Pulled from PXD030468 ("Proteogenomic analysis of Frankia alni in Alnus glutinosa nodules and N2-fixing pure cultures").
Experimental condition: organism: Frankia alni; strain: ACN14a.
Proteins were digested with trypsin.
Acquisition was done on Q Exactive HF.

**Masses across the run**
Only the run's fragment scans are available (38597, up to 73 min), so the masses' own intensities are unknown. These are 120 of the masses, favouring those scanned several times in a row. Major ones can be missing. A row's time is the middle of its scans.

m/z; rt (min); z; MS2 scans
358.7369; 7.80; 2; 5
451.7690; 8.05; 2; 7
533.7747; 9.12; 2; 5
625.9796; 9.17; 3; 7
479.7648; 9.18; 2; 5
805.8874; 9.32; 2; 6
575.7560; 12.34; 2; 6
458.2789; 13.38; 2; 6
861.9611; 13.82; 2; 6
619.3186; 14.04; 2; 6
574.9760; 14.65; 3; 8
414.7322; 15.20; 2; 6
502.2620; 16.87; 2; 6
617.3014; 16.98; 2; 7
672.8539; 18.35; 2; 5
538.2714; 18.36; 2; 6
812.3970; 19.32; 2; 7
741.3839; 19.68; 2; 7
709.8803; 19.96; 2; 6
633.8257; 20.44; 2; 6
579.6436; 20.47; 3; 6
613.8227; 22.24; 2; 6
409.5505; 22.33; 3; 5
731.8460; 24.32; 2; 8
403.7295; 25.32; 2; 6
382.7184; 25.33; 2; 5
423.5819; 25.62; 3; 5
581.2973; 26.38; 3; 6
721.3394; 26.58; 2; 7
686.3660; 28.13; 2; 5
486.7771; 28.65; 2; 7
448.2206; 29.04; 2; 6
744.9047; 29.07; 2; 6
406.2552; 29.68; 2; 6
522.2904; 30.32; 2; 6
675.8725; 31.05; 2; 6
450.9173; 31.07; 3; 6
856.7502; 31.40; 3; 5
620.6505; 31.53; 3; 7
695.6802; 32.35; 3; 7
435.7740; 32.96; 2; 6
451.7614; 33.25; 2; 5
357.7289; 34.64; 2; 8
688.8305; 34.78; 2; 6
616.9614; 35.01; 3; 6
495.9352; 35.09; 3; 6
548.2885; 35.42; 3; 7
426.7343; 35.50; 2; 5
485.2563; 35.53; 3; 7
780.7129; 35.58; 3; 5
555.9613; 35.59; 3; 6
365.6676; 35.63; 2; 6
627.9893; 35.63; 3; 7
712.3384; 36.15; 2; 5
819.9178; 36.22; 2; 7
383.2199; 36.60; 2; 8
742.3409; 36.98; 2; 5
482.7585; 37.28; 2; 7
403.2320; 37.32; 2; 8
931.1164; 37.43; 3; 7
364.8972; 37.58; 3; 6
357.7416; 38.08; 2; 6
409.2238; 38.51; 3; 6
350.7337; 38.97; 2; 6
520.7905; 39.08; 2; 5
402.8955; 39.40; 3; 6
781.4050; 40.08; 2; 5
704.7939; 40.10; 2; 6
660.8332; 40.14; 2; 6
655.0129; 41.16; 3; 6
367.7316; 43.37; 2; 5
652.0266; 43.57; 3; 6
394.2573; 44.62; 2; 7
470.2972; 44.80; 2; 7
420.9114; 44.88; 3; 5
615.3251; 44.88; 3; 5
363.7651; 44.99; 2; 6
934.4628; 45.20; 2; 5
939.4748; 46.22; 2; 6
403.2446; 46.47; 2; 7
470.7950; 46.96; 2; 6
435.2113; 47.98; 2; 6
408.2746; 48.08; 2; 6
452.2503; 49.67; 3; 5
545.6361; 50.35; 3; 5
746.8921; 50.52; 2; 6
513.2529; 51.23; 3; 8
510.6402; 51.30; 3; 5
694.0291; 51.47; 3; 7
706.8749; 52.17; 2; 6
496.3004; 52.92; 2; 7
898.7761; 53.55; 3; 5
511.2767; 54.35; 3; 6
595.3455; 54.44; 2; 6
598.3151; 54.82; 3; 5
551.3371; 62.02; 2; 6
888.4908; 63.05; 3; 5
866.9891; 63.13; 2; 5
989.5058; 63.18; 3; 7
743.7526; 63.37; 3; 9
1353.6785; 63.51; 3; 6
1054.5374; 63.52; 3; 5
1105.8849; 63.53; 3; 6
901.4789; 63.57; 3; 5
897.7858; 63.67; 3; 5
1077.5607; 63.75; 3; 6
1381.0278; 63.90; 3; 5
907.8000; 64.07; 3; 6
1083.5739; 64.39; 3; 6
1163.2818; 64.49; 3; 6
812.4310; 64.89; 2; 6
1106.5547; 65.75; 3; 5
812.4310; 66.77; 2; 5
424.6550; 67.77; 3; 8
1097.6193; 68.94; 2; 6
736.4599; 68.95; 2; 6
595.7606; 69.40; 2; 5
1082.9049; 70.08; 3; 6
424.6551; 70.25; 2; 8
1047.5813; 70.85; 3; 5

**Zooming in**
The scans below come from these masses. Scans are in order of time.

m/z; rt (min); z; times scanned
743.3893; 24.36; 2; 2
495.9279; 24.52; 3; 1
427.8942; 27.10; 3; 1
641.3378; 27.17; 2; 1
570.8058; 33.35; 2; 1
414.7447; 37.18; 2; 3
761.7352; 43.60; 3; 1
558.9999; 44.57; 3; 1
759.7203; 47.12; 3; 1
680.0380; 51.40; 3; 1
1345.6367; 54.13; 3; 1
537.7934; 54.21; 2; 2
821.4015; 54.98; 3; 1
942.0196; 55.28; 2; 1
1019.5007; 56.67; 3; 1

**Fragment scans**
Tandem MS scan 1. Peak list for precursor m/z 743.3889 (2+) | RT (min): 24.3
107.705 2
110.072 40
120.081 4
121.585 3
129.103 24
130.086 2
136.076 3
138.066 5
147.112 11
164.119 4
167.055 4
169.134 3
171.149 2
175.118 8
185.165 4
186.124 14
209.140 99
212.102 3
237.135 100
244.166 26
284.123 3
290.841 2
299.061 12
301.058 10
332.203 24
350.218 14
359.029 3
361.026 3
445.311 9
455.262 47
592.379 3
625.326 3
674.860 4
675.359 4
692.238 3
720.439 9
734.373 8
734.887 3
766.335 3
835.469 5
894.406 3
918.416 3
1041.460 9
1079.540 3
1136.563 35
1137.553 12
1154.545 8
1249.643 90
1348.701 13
Explained peaks:
* 147.112 = y1 +K
* 445.311 = y4 +IGK
* 592.379 = y5 +F
* 720.439 = y6 +Q
* 835.469 = y7 +D
* 1079.540 = y9 +ED
* 1136.563 = y10 +G
* 1249.643 = y11 +I
* 625.326 = y11²⁺
* 1348.701 = y12 +V
* 674.860 = y12²⁺
* 237.135 = b2 +HV
* 350.218 = b3 +I
* 766.335 = b7
* 894.406 = b8 +Q
* 1041.460 = b9 +F
* 1154.545 = b10 +I
* 129.103 = y1-H2O
* 130.086 = y1-NH3
* 332.203 = b3-H2O
* 209.140 = a2
* 734.373 = parent-H2O²⁺
* 734.887 = parent-NH3²⁺
* 186.124 = GK internal
* 110.072 = imm H
* 120.081 = imm F
* 675.359 = y12²⁺+i
Likeliest peptide: HVIGEDDQFIGKK [high, 99%]

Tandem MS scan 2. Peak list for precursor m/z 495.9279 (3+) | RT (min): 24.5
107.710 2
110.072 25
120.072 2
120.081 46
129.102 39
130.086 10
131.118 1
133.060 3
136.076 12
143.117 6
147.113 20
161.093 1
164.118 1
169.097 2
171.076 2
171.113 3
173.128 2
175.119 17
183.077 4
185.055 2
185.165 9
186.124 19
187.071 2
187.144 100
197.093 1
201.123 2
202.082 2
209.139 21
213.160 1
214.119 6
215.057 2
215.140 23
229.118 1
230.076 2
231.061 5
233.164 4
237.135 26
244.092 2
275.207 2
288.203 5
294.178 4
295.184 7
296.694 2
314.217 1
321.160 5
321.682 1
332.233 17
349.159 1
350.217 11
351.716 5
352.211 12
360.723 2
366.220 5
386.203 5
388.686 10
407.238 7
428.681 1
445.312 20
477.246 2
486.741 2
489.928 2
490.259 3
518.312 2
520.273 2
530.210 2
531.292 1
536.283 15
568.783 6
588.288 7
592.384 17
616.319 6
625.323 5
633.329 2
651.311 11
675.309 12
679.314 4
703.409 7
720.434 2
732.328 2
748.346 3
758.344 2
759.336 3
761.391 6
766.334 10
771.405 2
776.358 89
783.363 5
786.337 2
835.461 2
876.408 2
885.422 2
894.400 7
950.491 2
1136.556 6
Same neutral mass as scan 1, at another charge and at about the same time. The peaks in common include scan 1's b8, y1, y4, y5, y6, y7, y10 and y11²⁺.
Explained peaks:
* 147.113 = y1 +K
* 275.207 = y2 +K
* 332.233 = y3 +G
* 445.312 = y4 +I
* 592.384 = y5 +F
* 296.694 = y5²⁺
* 720.434 = y6 +Q
* 360.723 = y6²⁺
* 835.461 = y7 +D
* 950.491 = y8 +D
* 1136.556 = y10 +GE
* 568.783 = y10²⁺
* 625.323 = y11²⁺ +I
* 237.135 = b2 +HV
* 350.217 = b3 +I
* 407.238 = b4 +G
* 536.283 = b5 +E
* 651.311 = b6 +D
* 766.334 = b7 +D
* 894.400 = b8 +Q
* 129.102 = y1-H2O
* 130.086 = y1-NH3
* 314.217 = y3-H2O
* 703.409 = y6-NH3
* 352.211 = y6-NH3²⁺
* 616.319 = y11-H2O²⁺
* 209.139 = a2
* 489.928 = parent-H2O³⁺
* 110.072 = imm H
* 120.081 = imm F
* 490.259 = parent-H2O³⁺+i
Likeliest peptide: HVIGEDDQFIGKK [high, 99%]

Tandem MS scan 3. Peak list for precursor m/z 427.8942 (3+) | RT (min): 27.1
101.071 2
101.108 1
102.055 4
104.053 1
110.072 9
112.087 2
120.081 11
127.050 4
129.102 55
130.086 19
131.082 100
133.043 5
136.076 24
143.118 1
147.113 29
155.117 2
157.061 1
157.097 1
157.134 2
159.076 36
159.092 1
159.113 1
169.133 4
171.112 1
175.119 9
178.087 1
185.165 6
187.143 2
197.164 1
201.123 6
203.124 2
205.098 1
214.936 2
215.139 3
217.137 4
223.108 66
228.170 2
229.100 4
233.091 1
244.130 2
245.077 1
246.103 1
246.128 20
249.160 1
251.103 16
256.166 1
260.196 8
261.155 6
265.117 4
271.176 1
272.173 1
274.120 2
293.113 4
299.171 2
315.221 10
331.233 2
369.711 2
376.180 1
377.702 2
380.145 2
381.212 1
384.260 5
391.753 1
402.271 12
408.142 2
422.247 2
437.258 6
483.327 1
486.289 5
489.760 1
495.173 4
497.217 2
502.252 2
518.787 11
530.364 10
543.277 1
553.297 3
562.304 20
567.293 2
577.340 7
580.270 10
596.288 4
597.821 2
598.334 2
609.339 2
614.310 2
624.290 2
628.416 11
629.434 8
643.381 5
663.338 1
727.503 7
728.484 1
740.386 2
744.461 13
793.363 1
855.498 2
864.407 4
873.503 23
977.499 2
Explained peaks:
* 147.113 = y1 +K
* 260.196 = y2 +I
* 331.233 = y3 +A
* 402.271 = y4 +A
* 530.364 = y5 +K
* 629.434 = y6 +V
* 315.221 = y6²⁺
* 744.461 = y7 +D
* 873.503 = y8 +E
* 437.258 = y8²⁺
* 518.787 = y9²⁺ +Y
* 562.304 = y10²⁺ +S
* 597.821 = y11²⁺ +A
* 159.076 = b2 +SA
* 129.102 = y1-H2O
* 130.086 = y1-NH3
* 384.260 = y4-H2O
* 855.498 = y8-H2O
* 553.297 = y10-H2O²⁺
* 131.082 = a2
* 223.108 = SY-CO internal
* 228.170 = VK internal
* 233.091 = SY-H2O internal
* 245.077 = ED internal
* 251.103 = SY internal
* 256.166 = AAI internal
* 265.117 = YE-CO internal
* 271.176 = KAA internal
* 293.113 = YE internal
* 380.145 = SYE internal
* 408.142 = YED internal
* 495.173 = SYED internal
* 101.108 = imm K
* 102.055 = imm E
* 136.076 = imm Y
Likeliest peptide: SASYEDVKAAIK [high, 99%]

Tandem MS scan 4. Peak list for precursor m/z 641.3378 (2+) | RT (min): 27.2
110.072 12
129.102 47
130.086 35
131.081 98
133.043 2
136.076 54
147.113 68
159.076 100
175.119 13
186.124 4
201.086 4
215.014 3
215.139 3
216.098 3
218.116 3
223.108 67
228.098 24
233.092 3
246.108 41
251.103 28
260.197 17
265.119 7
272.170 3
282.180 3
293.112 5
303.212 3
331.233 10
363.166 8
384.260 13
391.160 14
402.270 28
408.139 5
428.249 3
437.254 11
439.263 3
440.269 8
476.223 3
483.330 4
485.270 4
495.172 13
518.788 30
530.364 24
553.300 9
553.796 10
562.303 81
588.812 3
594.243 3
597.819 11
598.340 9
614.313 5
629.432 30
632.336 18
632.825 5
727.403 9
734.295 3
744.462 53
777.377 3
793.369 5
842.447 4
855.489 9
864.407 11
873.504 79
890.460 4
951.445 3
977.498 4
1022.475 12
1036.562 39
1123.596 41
The same neutral mass as scan 3, at another charge and at about the same time. The peaks in common include scan 3's y5, y6, y7, y8, y8²⁺, y9²⁺, y10²⁺ and y11²⁺.
Explained peaks:
* 147.113 = y1 +K
* 260.197 = y2 +I
* 331.233 = y3 +A
* 402.270 = y4 +A
* 530.364 = y5 +K
* 629.432 = y6 +V
* 744.462 = y7 +D
* 873.504 = y8 +E
* 437.254 = y8²⁺
* 1036.562 = y9 +Y
* 518.788 = y9²⁺
* 1123.596 = y10 +S
* 562.303 = y10²⁺
* 597.819 = y11²⁺ +A
* 159.076 = b2 +SA
* 246.108 = b3 +S
* 951.445 = b9
* 476.223 = b9²⁺
* 1022.475 = b10 +A
* 129.102 = y1-H2O
* 130.086 = y1-NH3
* 384.260 = y4-H2O
* 855.489 = y8-H2O
* 428.249 = y8-H2O²⁺
* 553.300 = y10-H2O²⁺
* 553.796 = y10-NH3²⁺
* 588.812 = y11-H2O²⁺
* 228.098 = b3-H2O
* 391.160 = b4-H2O
* 734.295 = b7-H2O
* 131.081 = a2
* 218.116 = a3
* 632.336 = parent-H2O²⁺
* 632.825 = parent-NH3²⁺
* 223.108 = SY-CO internal
* 233.092 = SY-H2O internal
* 251.103 = SY internal
* 265.119 = YE-CO internal
* 293.112 = YE internal
* 408.139 = YED internal
* 495.172 = SYED internal
* 136.076 = imm Y
Likeliest peptide: SASYEDVKAAIK [high, 99%]

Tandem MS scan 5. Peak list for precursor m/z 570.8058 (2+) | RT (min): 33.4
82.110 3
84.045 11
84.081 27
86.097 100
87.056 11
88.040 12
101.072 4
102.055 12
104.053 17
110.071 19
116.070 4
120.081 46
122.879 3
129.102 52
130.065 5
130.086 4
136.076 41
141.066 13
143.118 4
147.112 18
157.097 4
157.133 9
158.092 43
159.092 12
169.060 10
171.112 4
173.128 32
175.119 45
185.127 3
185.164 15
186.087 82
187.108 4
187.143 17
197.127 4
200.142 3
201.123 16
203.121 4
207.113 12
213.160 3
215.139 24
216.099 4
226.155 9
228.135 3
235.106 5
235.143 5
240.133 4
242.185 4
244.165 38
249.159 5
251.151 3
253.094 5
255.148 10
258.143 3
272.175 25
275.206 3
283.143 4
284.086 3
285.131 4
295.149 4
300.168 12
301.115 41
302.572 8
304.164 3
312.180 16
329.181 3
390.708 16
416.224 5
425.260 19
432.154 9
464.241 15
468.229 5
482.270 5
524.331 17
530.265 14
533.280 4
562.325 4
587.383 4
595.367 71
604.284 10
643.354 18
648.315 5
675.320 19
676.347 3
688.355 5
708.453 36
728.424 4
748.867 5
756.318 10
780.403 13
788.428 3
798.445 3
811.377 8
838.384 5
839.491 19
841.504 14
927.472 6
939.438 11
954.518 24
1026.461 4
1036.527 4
Explained peaks:
* 175.119 = y1 +R
* 312.180 = y2 +H
* 425.260 = y3 +I
* 524.331 = y4 +V
* 595.367 = y5 +A
* 708.453 = y6 +I
* 839.491 = y7 +M
* 954.518 = y8 +D
* 186.087 = b2 +NA
* 301.115 = b3 +D
* 432.154 = b4 +M
* 295.149 = y2-NH3
* 169.060 = b2-NH3
* 284.086 = b3-NH3
* 87.056 = a1
* 158.092 = a2
* 143.118 = AV-CO internal
* 157.133 = IA-CO internal
* 171.112 = AV internal
* 185.127 = IA internal
* 185.164 = VI-CO internal
* 213.160 = VI internal
* 251.151 = IH internal
* 86.097 = imm L/I
* 88.040 = imm D
* 104.053 = imm M
* 110.071 = imm H
Likeliest peptide: NADMIAVIHR selected as M+1 [high, 99%]

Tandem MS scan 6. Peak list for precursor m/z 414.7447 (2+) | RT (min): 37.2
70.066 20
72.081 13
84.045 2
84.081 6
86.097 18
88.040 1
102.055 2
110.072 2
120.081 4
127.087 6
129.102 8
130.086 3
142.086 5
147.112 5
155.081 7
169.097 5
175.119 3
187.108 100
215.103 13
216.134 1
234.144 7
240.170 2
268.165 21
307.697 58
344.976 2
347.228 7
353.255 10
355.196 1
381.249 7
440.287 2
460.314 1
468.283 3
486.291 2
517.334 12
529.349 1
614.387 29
Explained peaks:
* 147.112 = y1 +K
* 234.144 = y2 +S
* 347.228 = y3 +I
* 460.314 = y4 +L
* 517.334 = y5 +G
* 614.387 = y6 +P
* 307.697 = y6²⁺
* 215.103 = b2 +DV
* 129.102 = y1-H2O
* 130.086 = y1-NH3
* 216.134 = y2-H2O
* 88.040 = a1
* 187.108 = a2
* 127.087 = PG-CO internal
* 155.081 = PG internal
* 268.165 = PGL internal
* 381.249 = PGLI internal
* 468.283 = PGLIS internal
* 70.066 = imm P
* 72.081 = imm V
* 84.081 = imm K-NH3
* 86.097 = imm L/I
Likeliest peptide: DVPGLISK [low, 50%]; alternatively DVPGIISK [low, 50%]
The I/L forms fit the peaks equally well.

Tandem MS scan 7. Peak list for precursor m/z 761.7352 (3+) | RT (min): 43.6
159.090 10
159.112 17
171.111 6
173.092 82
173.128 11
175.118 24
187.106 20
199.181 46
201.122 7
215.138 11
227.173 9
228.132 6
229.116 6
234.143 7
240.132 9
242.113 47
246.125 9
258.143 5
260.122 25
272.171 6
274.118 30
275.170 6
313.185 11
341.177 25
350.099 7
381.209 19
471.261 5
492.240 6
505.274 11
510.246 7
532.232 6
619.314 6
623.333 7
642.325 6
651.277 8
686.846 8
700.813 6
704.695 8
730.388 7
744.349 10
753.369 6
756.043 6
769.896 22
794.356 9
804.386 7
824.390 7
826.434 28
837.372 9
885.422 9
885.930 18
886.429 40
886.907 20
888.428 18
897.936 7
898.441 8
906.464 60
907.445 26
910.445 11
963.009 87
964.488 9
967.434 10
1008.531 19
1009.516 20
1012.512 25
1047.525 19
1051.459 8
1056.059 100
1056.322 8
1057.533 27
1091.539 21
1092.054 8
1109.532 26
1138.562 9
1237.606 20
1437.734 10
Explained peaks:
* 234.143 = y2 +SK
* 381.209 = y3 +F
* 510.246 = y4 +E
* 623.333 = y5 +L
* 1109.532 = y9
* 1237.606 = y10 +K
* 619.314 = y10²⁺
* 1437.734 = y12 +TV
* 769.896 = y13²⁺ +T
* 826.434 = y14²⁺ +L
* 906.464 = y15²⁺ +C(+57.02)
* 963.009 = y16²⁺ +L
* 1012.512 = y17²⁺ +V
* 1056.059 = y18²⁺ +S
* 173.092 = b2 +TA
* 260.122 = b3 +S
* 492.240 = y4-H2O
* 1091.539 = y9-H2O
* 897.936 = y15-NH3²⁺
* 1047.525 = y18-NH3²⁺
* 242.113 = b3-H2O
* 341.177 = b4-H2O
* 756.043 = parent-NH3³⁺
* 159.112 = SV-CO internal
* 173.128 = TV-CO internal
* 187.106 = SV internal
* 201.122 = TV internal
* 215.138 = LT internal
* 240.132 = ASV-H2O internal
* 246.125 = LC(+57.02)-CO internal
* 258.143 = ASV internal
* 274.118 = LC(+57.02) internal
* 898.441 = y15-NH3²⁺+i
Likeliest peptide: TASVLC(+57.02)LTTVKNEDKLEFSK [high, 99%]

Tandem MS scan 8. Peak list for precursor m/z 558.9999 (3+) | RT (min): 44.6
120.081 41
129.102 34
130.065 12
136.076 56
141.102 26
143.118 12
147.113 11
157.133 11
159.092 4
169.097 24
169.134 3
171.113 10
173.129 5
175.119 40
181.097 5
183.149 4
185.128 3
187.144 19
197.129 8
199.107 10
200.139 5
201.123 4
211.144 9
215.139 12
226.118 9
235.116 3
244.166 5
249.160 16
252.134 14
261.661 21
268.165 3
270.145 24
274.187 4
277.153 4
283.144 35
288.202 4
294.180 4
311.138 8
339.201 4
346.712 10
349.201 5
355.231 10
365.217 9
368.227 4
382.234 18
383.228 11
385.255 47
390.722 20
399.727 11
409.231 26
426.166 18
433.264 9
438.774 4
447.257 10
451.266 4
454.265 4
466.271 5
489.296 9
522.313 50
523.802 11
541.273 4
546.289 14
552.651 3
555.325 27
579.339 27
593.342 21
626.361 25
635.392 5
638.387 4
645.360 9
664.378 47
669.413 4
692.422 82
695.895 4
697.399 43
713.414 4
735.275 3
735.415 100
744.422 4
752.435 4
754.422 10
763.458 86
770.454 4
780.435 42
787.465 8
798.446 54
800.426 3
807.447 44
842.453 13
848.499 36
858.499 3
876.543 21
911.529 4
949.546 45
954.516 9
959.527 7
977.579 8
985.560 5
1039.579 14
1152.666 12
Explained peaks:
* 175.119 = y1 +R
* 288.202 = y2 +L
* 385.255 = y3 +P
* 522.313 = y4 +H
* 261.661 = y4²⁺
* 635.392 = y5 +L
* 692.422 = y6 +G
* 346.712 = y6²⁺
* 763.458 = y7 +A
* 382.234 = y7²⁺
* 876.543 = y8 +I
* 438.774 = y8²⁺
* 977.579 = y9 +T
* 489.296 = y9²⁺
* 555.325 = b5
* 626.361 = b6 +A
* 697.399 = b7 +A
* 349.201 = b7²⁺
* 798.446 = b8 +T
* 399.727 = b8²⁺
* 911.529 = b9 +I
* 1039.579 = b11 +AG
* 1152.666 = b12 +L
* 645.360 = b13²⁺ +H
* 368.227 = y3-NH3
* 780.435 = b8-H2O
* 390.722 = b8-H2O²⁺
* 447.257 = b9-H2O²⁺
* 770.454 = a8
* 552.651 = parent-H2O³⁺
* 143.118 = AV-CO internal
* 157.133 = IA-CO internal
* 171.113 = AV internal
* 183.149 = PL-CO internal
* 185.128 = IA internal
* 187.144 = TI-CO internal
* 197.129 = TI-H2O internal
* 211.144 = PL internal
* 215.139 = TI internal
* 355.231 = IAGL internal
Likeliest peptide: RAVLDAATIAGLHPLR selected as M+1 [high, 99%]

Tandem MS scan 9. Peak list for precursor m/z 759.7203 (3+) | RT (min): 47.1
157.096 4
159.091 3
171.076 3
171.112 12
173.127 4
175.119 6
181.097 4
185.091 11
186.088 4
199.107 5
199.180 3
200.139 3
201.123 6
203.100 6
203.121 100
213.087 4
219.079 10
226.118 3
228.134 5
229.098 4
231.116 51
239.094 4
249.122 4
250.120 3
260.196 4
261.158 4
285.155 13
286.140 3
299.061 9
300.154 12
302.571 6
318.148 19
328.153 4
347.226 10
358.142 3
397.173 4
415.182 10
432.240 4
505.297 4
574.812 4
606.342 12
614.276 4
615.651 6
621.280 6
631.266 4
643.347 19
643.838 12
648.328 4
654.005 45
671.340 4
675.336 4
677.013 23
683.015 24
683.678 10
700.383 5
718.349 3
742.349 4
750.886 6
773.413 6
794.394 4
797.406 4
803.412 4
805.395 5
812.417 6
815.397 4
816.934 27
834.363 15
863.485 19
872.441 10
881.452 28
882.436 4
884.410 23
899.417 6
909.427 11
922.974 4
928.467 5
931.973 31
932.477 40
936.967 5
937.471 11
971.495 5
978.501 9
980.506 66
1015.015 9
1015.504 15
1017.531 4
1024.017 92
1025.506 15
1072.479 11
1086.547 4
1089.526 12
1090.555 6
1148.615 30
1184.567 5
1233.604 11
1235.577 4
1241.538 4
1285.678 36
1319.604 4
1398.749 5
Explained peaks:
* 260.196 = y2 +LK
* 347.226 = y3 +S
* 505.297 = y5 +SA
* 606.342 = y6 +T
* 863.485 = y8 +EK
* 432.240 = y8²⁺
* 978.501 = y9 +D
* 1148.615 = y11 +GL
* 574.812 = y11²⁺
* 1285.678 = y12 +H
* 643.347 = y12²⁺
* 1398.749 = y13 +I
* 773.413 = y14²⁺ +F
* 816.934 = y15²⁺ +S
* 881.452 = y16²⁺ +E
* 931.973 = y17²⁺ +T
* 980.506 = y18²⁺ +P
* 654.005 = y18³⁺
* 1024.017 = y19²⁺ +S
* 683.015 = y19³⁺
* 1089.526 = y20²⁺ +M
* 231.116 = b2 +VM
* 318.148 = b3 +S
* 201.123 = y4-NH3²⁺
* 872.441 = y16-H2O²⁺
* 922.974 = y17-H2O²⁺
* 971.495 = y18-H2O²⁺
* 1015.015 = y19-H2O²⁺
* 1015.504 = y19-NH3²⁺
* 203.121 = a2
* 157.096 = SP-CO internal
* 171.112 = GL internal
* 181.097 = PT-H2O internal
* 185.091 = SP internal
* 199.107 = PT internal
* 219.079 = MS internal
* 261.158 = FI internal
* 286.140 = SPT internal
* 415.182 = SPTE internal
* 675.336 = PTESFI internal
* 932.477 = y17²⁺+i
Likeliest peptide: VMSPTESFIHGLDEKTSASLK [high, 99%]

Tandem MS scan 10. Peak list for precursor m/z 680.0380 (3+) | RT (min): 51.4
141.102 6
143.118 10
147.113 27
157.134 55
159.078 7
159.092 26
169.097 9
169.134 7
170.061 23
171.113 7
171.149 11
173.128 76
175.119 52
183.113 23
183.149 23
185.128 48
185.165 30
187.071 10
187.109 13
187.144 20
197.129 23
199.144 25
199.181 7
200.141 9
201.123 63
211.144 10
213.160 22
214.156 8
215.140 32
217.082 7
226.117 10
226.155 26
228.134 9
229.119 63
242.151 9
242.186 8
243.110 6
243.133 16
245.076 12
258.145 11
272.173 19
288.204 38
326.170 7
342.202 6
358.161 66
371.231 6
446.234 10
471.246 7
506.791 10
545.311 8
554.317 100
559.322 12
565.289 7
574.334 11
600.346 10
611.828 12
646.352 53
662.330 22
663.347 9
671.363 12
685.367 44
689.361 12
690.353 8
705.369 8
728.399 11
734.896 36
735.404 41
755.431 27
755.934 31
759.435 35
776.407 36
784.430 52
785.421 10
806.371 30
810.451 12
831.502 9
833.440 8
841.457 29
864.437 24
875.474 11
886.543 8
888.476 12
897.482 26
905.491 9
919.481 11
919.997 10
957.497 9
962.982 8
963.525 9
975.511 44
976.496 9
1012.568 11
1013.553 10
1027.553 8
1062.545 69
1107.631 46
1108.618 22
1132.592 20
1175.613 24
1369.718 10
Explained peaks: -
Likeliest peptide: no peptide assigned

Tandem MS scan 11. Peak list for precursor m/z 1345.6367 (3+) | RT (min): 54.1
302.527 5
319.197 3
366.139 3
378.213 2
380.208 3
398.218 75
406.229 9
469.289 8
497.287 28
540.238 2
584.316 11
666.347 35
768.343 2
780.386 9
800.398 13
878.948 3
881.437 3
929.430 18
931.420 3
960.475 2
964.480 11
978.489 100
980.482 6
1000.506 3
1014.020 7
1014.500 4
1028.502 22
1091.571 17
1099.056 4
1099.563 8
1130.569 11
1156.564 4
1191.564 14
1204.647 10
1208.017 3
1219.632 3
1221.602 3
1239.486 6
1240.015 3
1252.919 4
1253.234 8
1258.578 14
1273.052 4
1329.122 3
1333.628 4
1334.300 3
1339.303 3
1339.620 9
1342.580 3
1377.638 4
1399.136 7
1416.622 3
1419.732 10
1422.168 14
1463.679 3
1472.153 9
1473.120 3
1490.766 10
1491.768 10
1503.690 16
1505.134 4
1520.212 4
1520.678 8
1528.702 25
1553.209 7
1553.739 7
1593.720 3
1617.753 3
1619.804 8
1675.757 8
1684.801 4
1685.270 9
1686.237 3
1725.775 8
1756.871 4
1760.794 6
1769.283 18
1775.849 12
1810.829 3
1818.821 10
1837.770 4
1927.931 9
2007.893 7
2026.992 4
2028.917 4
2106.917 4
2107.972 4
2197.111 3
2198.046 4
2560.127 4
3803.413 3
Explained peaks:
* 319.197 = y3 +ATK
* 406.229 = y4 +S
* 666.347 = y6 +PY
* 780.386 = y7 +N
* 881.437 = y8 +T
* 978.489 = y9 +P
* 1091.571 = y10 +L
* 1204.647 = y11 +L
* 1419.732 = y13 +SQ
* 1490.766 = y14 +A
* 1619.804 = y15 +E
* 1756.871 = y16 +H
* 878.948 = y16²⁺
* 1927.931 = y18 +GN
* 964.480 = y18²⁺
* 2026.992 = y19 +V
* 1014.020 = y19²⁺
* 2197.111 = y21 +AV
* 1099.056 = y21²⁺
* 1156.564 = y22²⁺ +D
* 1329.122 = y25²⁺ +TDE
* 1422.168 = y27²⁺ +GE
* 1503.690 = y28²⁺ +Y
* 1553.209 = y29²⁺ +V
* 1617.753 = y30²⁺ +E
* 1725.775 = y32²⁺ +TD
* 1769.283 = y33²⁺ +S
* 1818.821 = y34²⁺ +V
* 1258.578 = y35³⁺ +H
* 398.218 = b3 +FIH
* 497.287 = b4 +V
* 584.316 = b5 +S
* 800.398 = b7 +TD
* 929.430 = b8 +E
* 1028.502 = b9 +V
* 1191.564 = b10 +Y
* 1377.638 = b12 +GE
* 1593.720 = b14 +TD
* 1837.770 = b16 +ED
* 2007.893 = b18 +AV
* 2106.917 = b19 +V
* 1208.017 = b22²⁺ +GNH
* 1472.153 = b27²⁺
* 1528.702 = b28²⁺ +L
* 1684.801 = b31²⁺ +PTN
* 960.475 = y9-H2O
* 1760.794 = y33-NH3²⁺
* 380.208 = b3-H2O
* 1342.580 = b25-H2O²⁺
* 1463.679 = b27-NH3²⁺
* 1520.212 = b28-NH3²⁺
* 1675.757 = b31-H2O²⁺
* 469.289 = a4
* 1000.506 = a9
* 1339.303 = parent-H2O³⁺
* 1339.620 = parent-NH3³⁺
* 1099.563 = y21²⁺+i
* 1491.768 = y14+i
Likeliest peptide: FIHVSTDEVYGETDEDAVVGNHEASQLLPTNPYSATK selected as M+1 [high, 99%]

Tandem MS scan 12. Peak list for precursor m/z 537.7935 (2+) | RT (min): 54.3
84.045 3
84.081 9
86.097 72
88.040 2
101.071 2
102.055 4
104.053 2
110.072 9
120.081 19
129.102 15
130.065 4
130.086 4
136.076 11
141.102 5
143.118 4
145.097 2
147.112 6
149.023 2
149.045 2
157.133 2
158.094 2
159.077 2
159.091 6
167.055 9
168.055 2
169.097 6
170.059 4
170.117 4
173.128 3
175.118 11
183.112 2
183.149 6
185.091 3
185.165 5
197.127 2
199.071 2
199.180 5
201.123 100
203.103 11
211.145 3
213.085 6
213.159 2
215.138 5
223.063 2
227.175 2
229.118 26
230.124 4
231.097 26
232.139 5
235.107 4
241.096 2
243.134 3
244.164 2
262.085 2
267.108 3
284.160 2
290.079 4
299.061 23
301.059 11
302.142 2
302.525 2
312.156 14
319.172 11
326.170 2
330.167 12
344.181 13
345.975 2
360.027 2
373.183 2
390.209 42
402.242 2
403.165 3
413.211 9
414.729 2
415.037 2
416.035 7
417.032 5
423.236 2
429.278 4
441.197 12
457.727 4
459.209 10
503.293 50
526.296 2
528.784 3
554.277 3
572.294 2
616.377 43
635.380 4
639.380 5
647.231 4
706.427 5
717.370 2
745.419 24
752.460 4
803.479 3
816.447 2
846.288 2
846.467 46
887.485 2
Explained peaks:
* 175.118 = y1 +R
* 232.139 = y2 +G
* 319.172 = y3 +S
* 390.209 = y4 +A
* 503.293 = y5 +I
* 616.377 = y6 +I
* 745.419 = y7 +E
* 846.467 = y8 +T
* 229.118 = b2 +DI
* 330.167 = b3 +T
* 459.209 = b4 +E
* 572.294 = b5 +I
* 158.094 = y1-NH3
* 302.142 = y3-NH3
* 373.183 = y4-NH3
* 414.729 = y8-H2O²⁺
* 312.156 = b3-H2O
* 441.197 = b4-H2O
* 554.277 = b5-H2O
* 88.040 = a1
* 201.123 = a2
* 528.784 = parent-H2O²⁺
* 159.077 = AS internal
* 197.127 = IT-H2O internal
* 199.180 = II-CO internal
* 203.103 = TE-CO internal
* 213.085 = TE-H2O internal
* 215.138 = IT internal
* 227.175 = II internal
* 231.097 = TE internal
* 243.134 = EI internal
* 326.170 = ITE-H2O internal
* 344.181 = ITE internal
* 84.045 = imm E-H2O
* 86.097 = imm L/I
* 102.055 = imm E
* 230.124 = b2+i
Likeliest peptide: DITEIIASGR [high, 99%]
Likely co-fragmented peptide: C(+57.02)ELEDPLILIHEK (3+, m/z 536.95): y1 147.112, b2 290.079, b3 403.165, y3 413.211, y4 526.296, y5 639.380, b5 647.231, y6 752.460

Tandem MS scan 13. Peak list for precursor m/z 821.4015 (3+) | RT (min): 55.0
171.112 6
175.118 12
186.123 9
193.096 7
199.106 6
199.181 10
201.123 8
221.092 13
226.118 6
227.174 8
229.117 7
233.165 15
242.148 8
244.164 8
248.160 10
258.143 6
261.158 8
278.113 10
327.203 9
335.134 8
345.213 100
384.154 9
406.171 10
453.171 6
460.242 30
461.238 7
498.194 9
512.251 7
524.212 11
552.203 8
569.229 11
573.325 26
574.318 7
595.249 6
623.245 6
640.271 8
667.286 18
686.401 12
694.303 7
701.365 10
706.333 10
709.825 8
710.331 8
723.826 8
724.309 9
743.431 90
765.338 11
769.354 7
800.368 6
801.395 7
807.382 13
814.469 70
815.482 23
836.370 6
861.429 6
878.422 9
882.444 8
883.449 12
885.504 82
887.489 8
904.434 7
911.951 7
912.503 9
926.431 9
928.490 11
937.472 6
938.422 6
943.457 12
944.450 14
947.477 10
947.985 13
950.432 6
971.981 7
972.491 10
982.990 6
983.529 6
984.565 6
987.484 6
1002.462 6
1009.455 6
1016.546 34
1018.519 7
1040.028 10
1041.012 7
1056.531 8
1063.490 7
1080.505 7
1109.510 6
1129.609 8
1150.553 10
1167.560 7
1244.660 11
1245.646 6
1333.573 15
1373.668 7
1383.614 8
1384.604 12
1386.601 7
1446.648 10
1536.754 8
Explained peaks:
* 248.160 = y2 +TK
* 345.213 = y3 +P
* 460.242 = y4 +D
* 573.325 = y5 +I
* 686.401 = y6 +I
* 743.431 = y7 +G
* 814.469 = y8 +A
* 885.504 = y9 +A
* 1016.546 = y10 +M
* 1129.609 = y11 +L
* 1244.660 = y12 +D
* 1536.754 = y14 +YE
* 861.429 = y16²⁺ +GK
* 911.951 = y17²⁺ +T
* 947.477 = y18²⁺ +A
* 982.990 = y19²⁺ +A
* 1040.028 = y20²⁺ +N
* 221.092 = b2 +YG
* 384.154 = b3 +Y
* 498.194 = b4 +N
* 569.229 = b5 +A
* 640.271 = b6 +A
* 926.431 = b9 +TGK
* 1333.573 = b12 +YED
* 667.286 = b12²⁺
* 1446.648 = b13 +L
* 723.826 = b13²⁺
* 327.203 = y3-H2O
* 552.203 = b5-NH3
* 623.245 = b6-NH3
* 193.096 = a2
* 171.112 = GI internal
* 186.123 = GK internal
* 199.106 = PT internal
* 199.181 = II-CO internal
* 201.123 = DL-CO internal
* 227.174 = II internal
* 229.117 = DL internal
* 242.148 = AGI internal
* 278.113 = YN internal
* 335.134 = GYN internal
* 406.171 = GYNA internal
* 947.985 = y18²⁺+i
Likeliest peptide: YGYNAATGKYEDLMAAGIIDPTK [high, 99%]

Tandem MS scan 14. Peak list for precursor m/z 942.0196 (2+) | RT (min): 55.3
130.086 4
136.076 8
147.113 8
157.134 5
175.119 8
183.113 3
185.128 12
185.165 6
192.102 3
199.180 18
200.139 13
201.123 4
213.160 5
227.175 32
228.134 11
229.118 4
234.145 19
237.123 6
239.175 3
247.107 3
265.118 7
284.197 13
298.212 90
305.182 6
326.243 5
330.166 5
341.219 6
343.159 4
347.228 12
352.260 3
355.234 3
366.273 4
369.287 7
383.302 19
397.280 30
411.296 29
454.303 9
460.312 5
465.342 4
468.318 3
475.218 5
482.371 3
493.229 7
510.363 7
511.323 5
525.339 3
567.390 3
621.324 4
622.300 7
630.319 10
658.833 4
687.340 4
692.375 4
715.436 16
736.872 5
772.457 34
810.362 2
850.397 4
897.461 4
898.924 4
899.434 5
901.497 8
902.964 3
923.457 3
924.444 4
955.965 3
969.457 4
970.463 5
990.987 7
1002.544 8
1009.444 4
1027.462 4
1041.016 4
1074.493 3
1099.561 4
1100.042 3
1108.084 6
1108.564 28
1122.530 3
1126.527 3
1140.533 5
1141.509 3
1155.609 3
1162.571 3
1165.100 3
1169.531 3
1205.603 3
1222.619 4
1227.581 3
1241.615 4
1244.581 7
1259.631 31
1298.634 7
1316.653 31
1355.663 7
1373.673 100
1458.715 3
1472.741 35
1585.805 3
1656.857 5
Explained peaks: -
Likeliest peptide: unassigned

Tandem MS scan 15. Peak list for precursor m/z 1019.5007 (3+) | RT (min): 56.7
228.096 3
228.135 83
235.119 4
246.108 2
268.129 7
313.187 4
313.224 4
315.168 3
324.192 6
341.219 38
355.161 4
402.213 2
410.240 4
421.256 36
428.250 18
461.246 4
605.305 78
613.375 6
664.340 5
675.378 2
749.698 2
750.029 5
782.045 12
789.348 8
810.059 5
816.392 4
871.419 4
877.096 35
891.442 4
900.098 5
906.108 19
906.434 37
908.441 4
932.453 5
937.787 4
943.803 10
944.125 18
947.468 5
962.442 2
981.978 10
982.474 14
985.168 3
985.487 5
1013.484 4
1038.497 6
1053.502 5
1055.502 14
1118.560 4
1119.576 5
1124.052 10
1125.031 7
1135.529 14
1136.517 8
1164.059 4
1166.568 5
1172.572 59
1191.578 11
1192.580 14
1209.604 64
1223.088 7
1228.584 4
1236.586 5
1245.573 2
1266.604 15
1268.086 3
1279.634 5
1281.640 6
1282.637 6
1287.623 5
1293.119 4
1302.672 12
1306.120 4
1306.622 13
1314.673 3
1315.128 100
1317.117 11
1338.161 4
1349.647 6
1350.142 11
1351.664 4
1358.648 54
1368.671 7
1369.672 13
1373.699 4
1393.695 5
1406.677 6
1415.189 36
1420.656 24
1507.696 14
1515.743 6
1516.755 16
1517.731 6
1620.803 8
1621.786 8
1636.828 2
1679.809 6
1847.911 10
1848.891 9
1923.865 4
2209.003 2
Explained peaks: -
Likeliest peptide: no confident match

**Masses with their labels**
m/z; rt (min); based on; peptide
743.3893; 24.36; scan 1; HVIGEDDQFIGKK
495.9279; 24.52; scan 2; HVIGEDDQFIGKK
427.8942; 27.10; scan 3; SASYEDVKAAIK
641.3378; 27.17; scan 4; SASYEDVKAAIK
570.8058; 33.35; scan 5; NADMIAVIHR selected as M+1
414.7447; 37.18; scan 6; DVPGLISK (I or L uncertain)
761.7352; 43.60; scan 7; TASVLC(+57.02)LTTVKNEDKLEFSK
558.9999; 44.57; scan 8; RAVLDAATIAGLHPLR selected as M+1
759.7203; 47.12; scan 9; VMSPTESFIHGLDEKTSASLK
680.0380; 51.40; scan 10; not assigned
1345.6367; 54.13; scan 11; FIHVSTDEVYGETDEDAVVGNHEASQLLPTNPYSATK selected as M+1
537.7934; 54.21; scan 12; DITEIIASGR
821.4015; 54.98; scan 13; YGYNAATGKYEDLMAAGIIDPTK
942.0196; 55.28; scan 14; not assigned
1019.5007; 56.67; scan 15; not assigned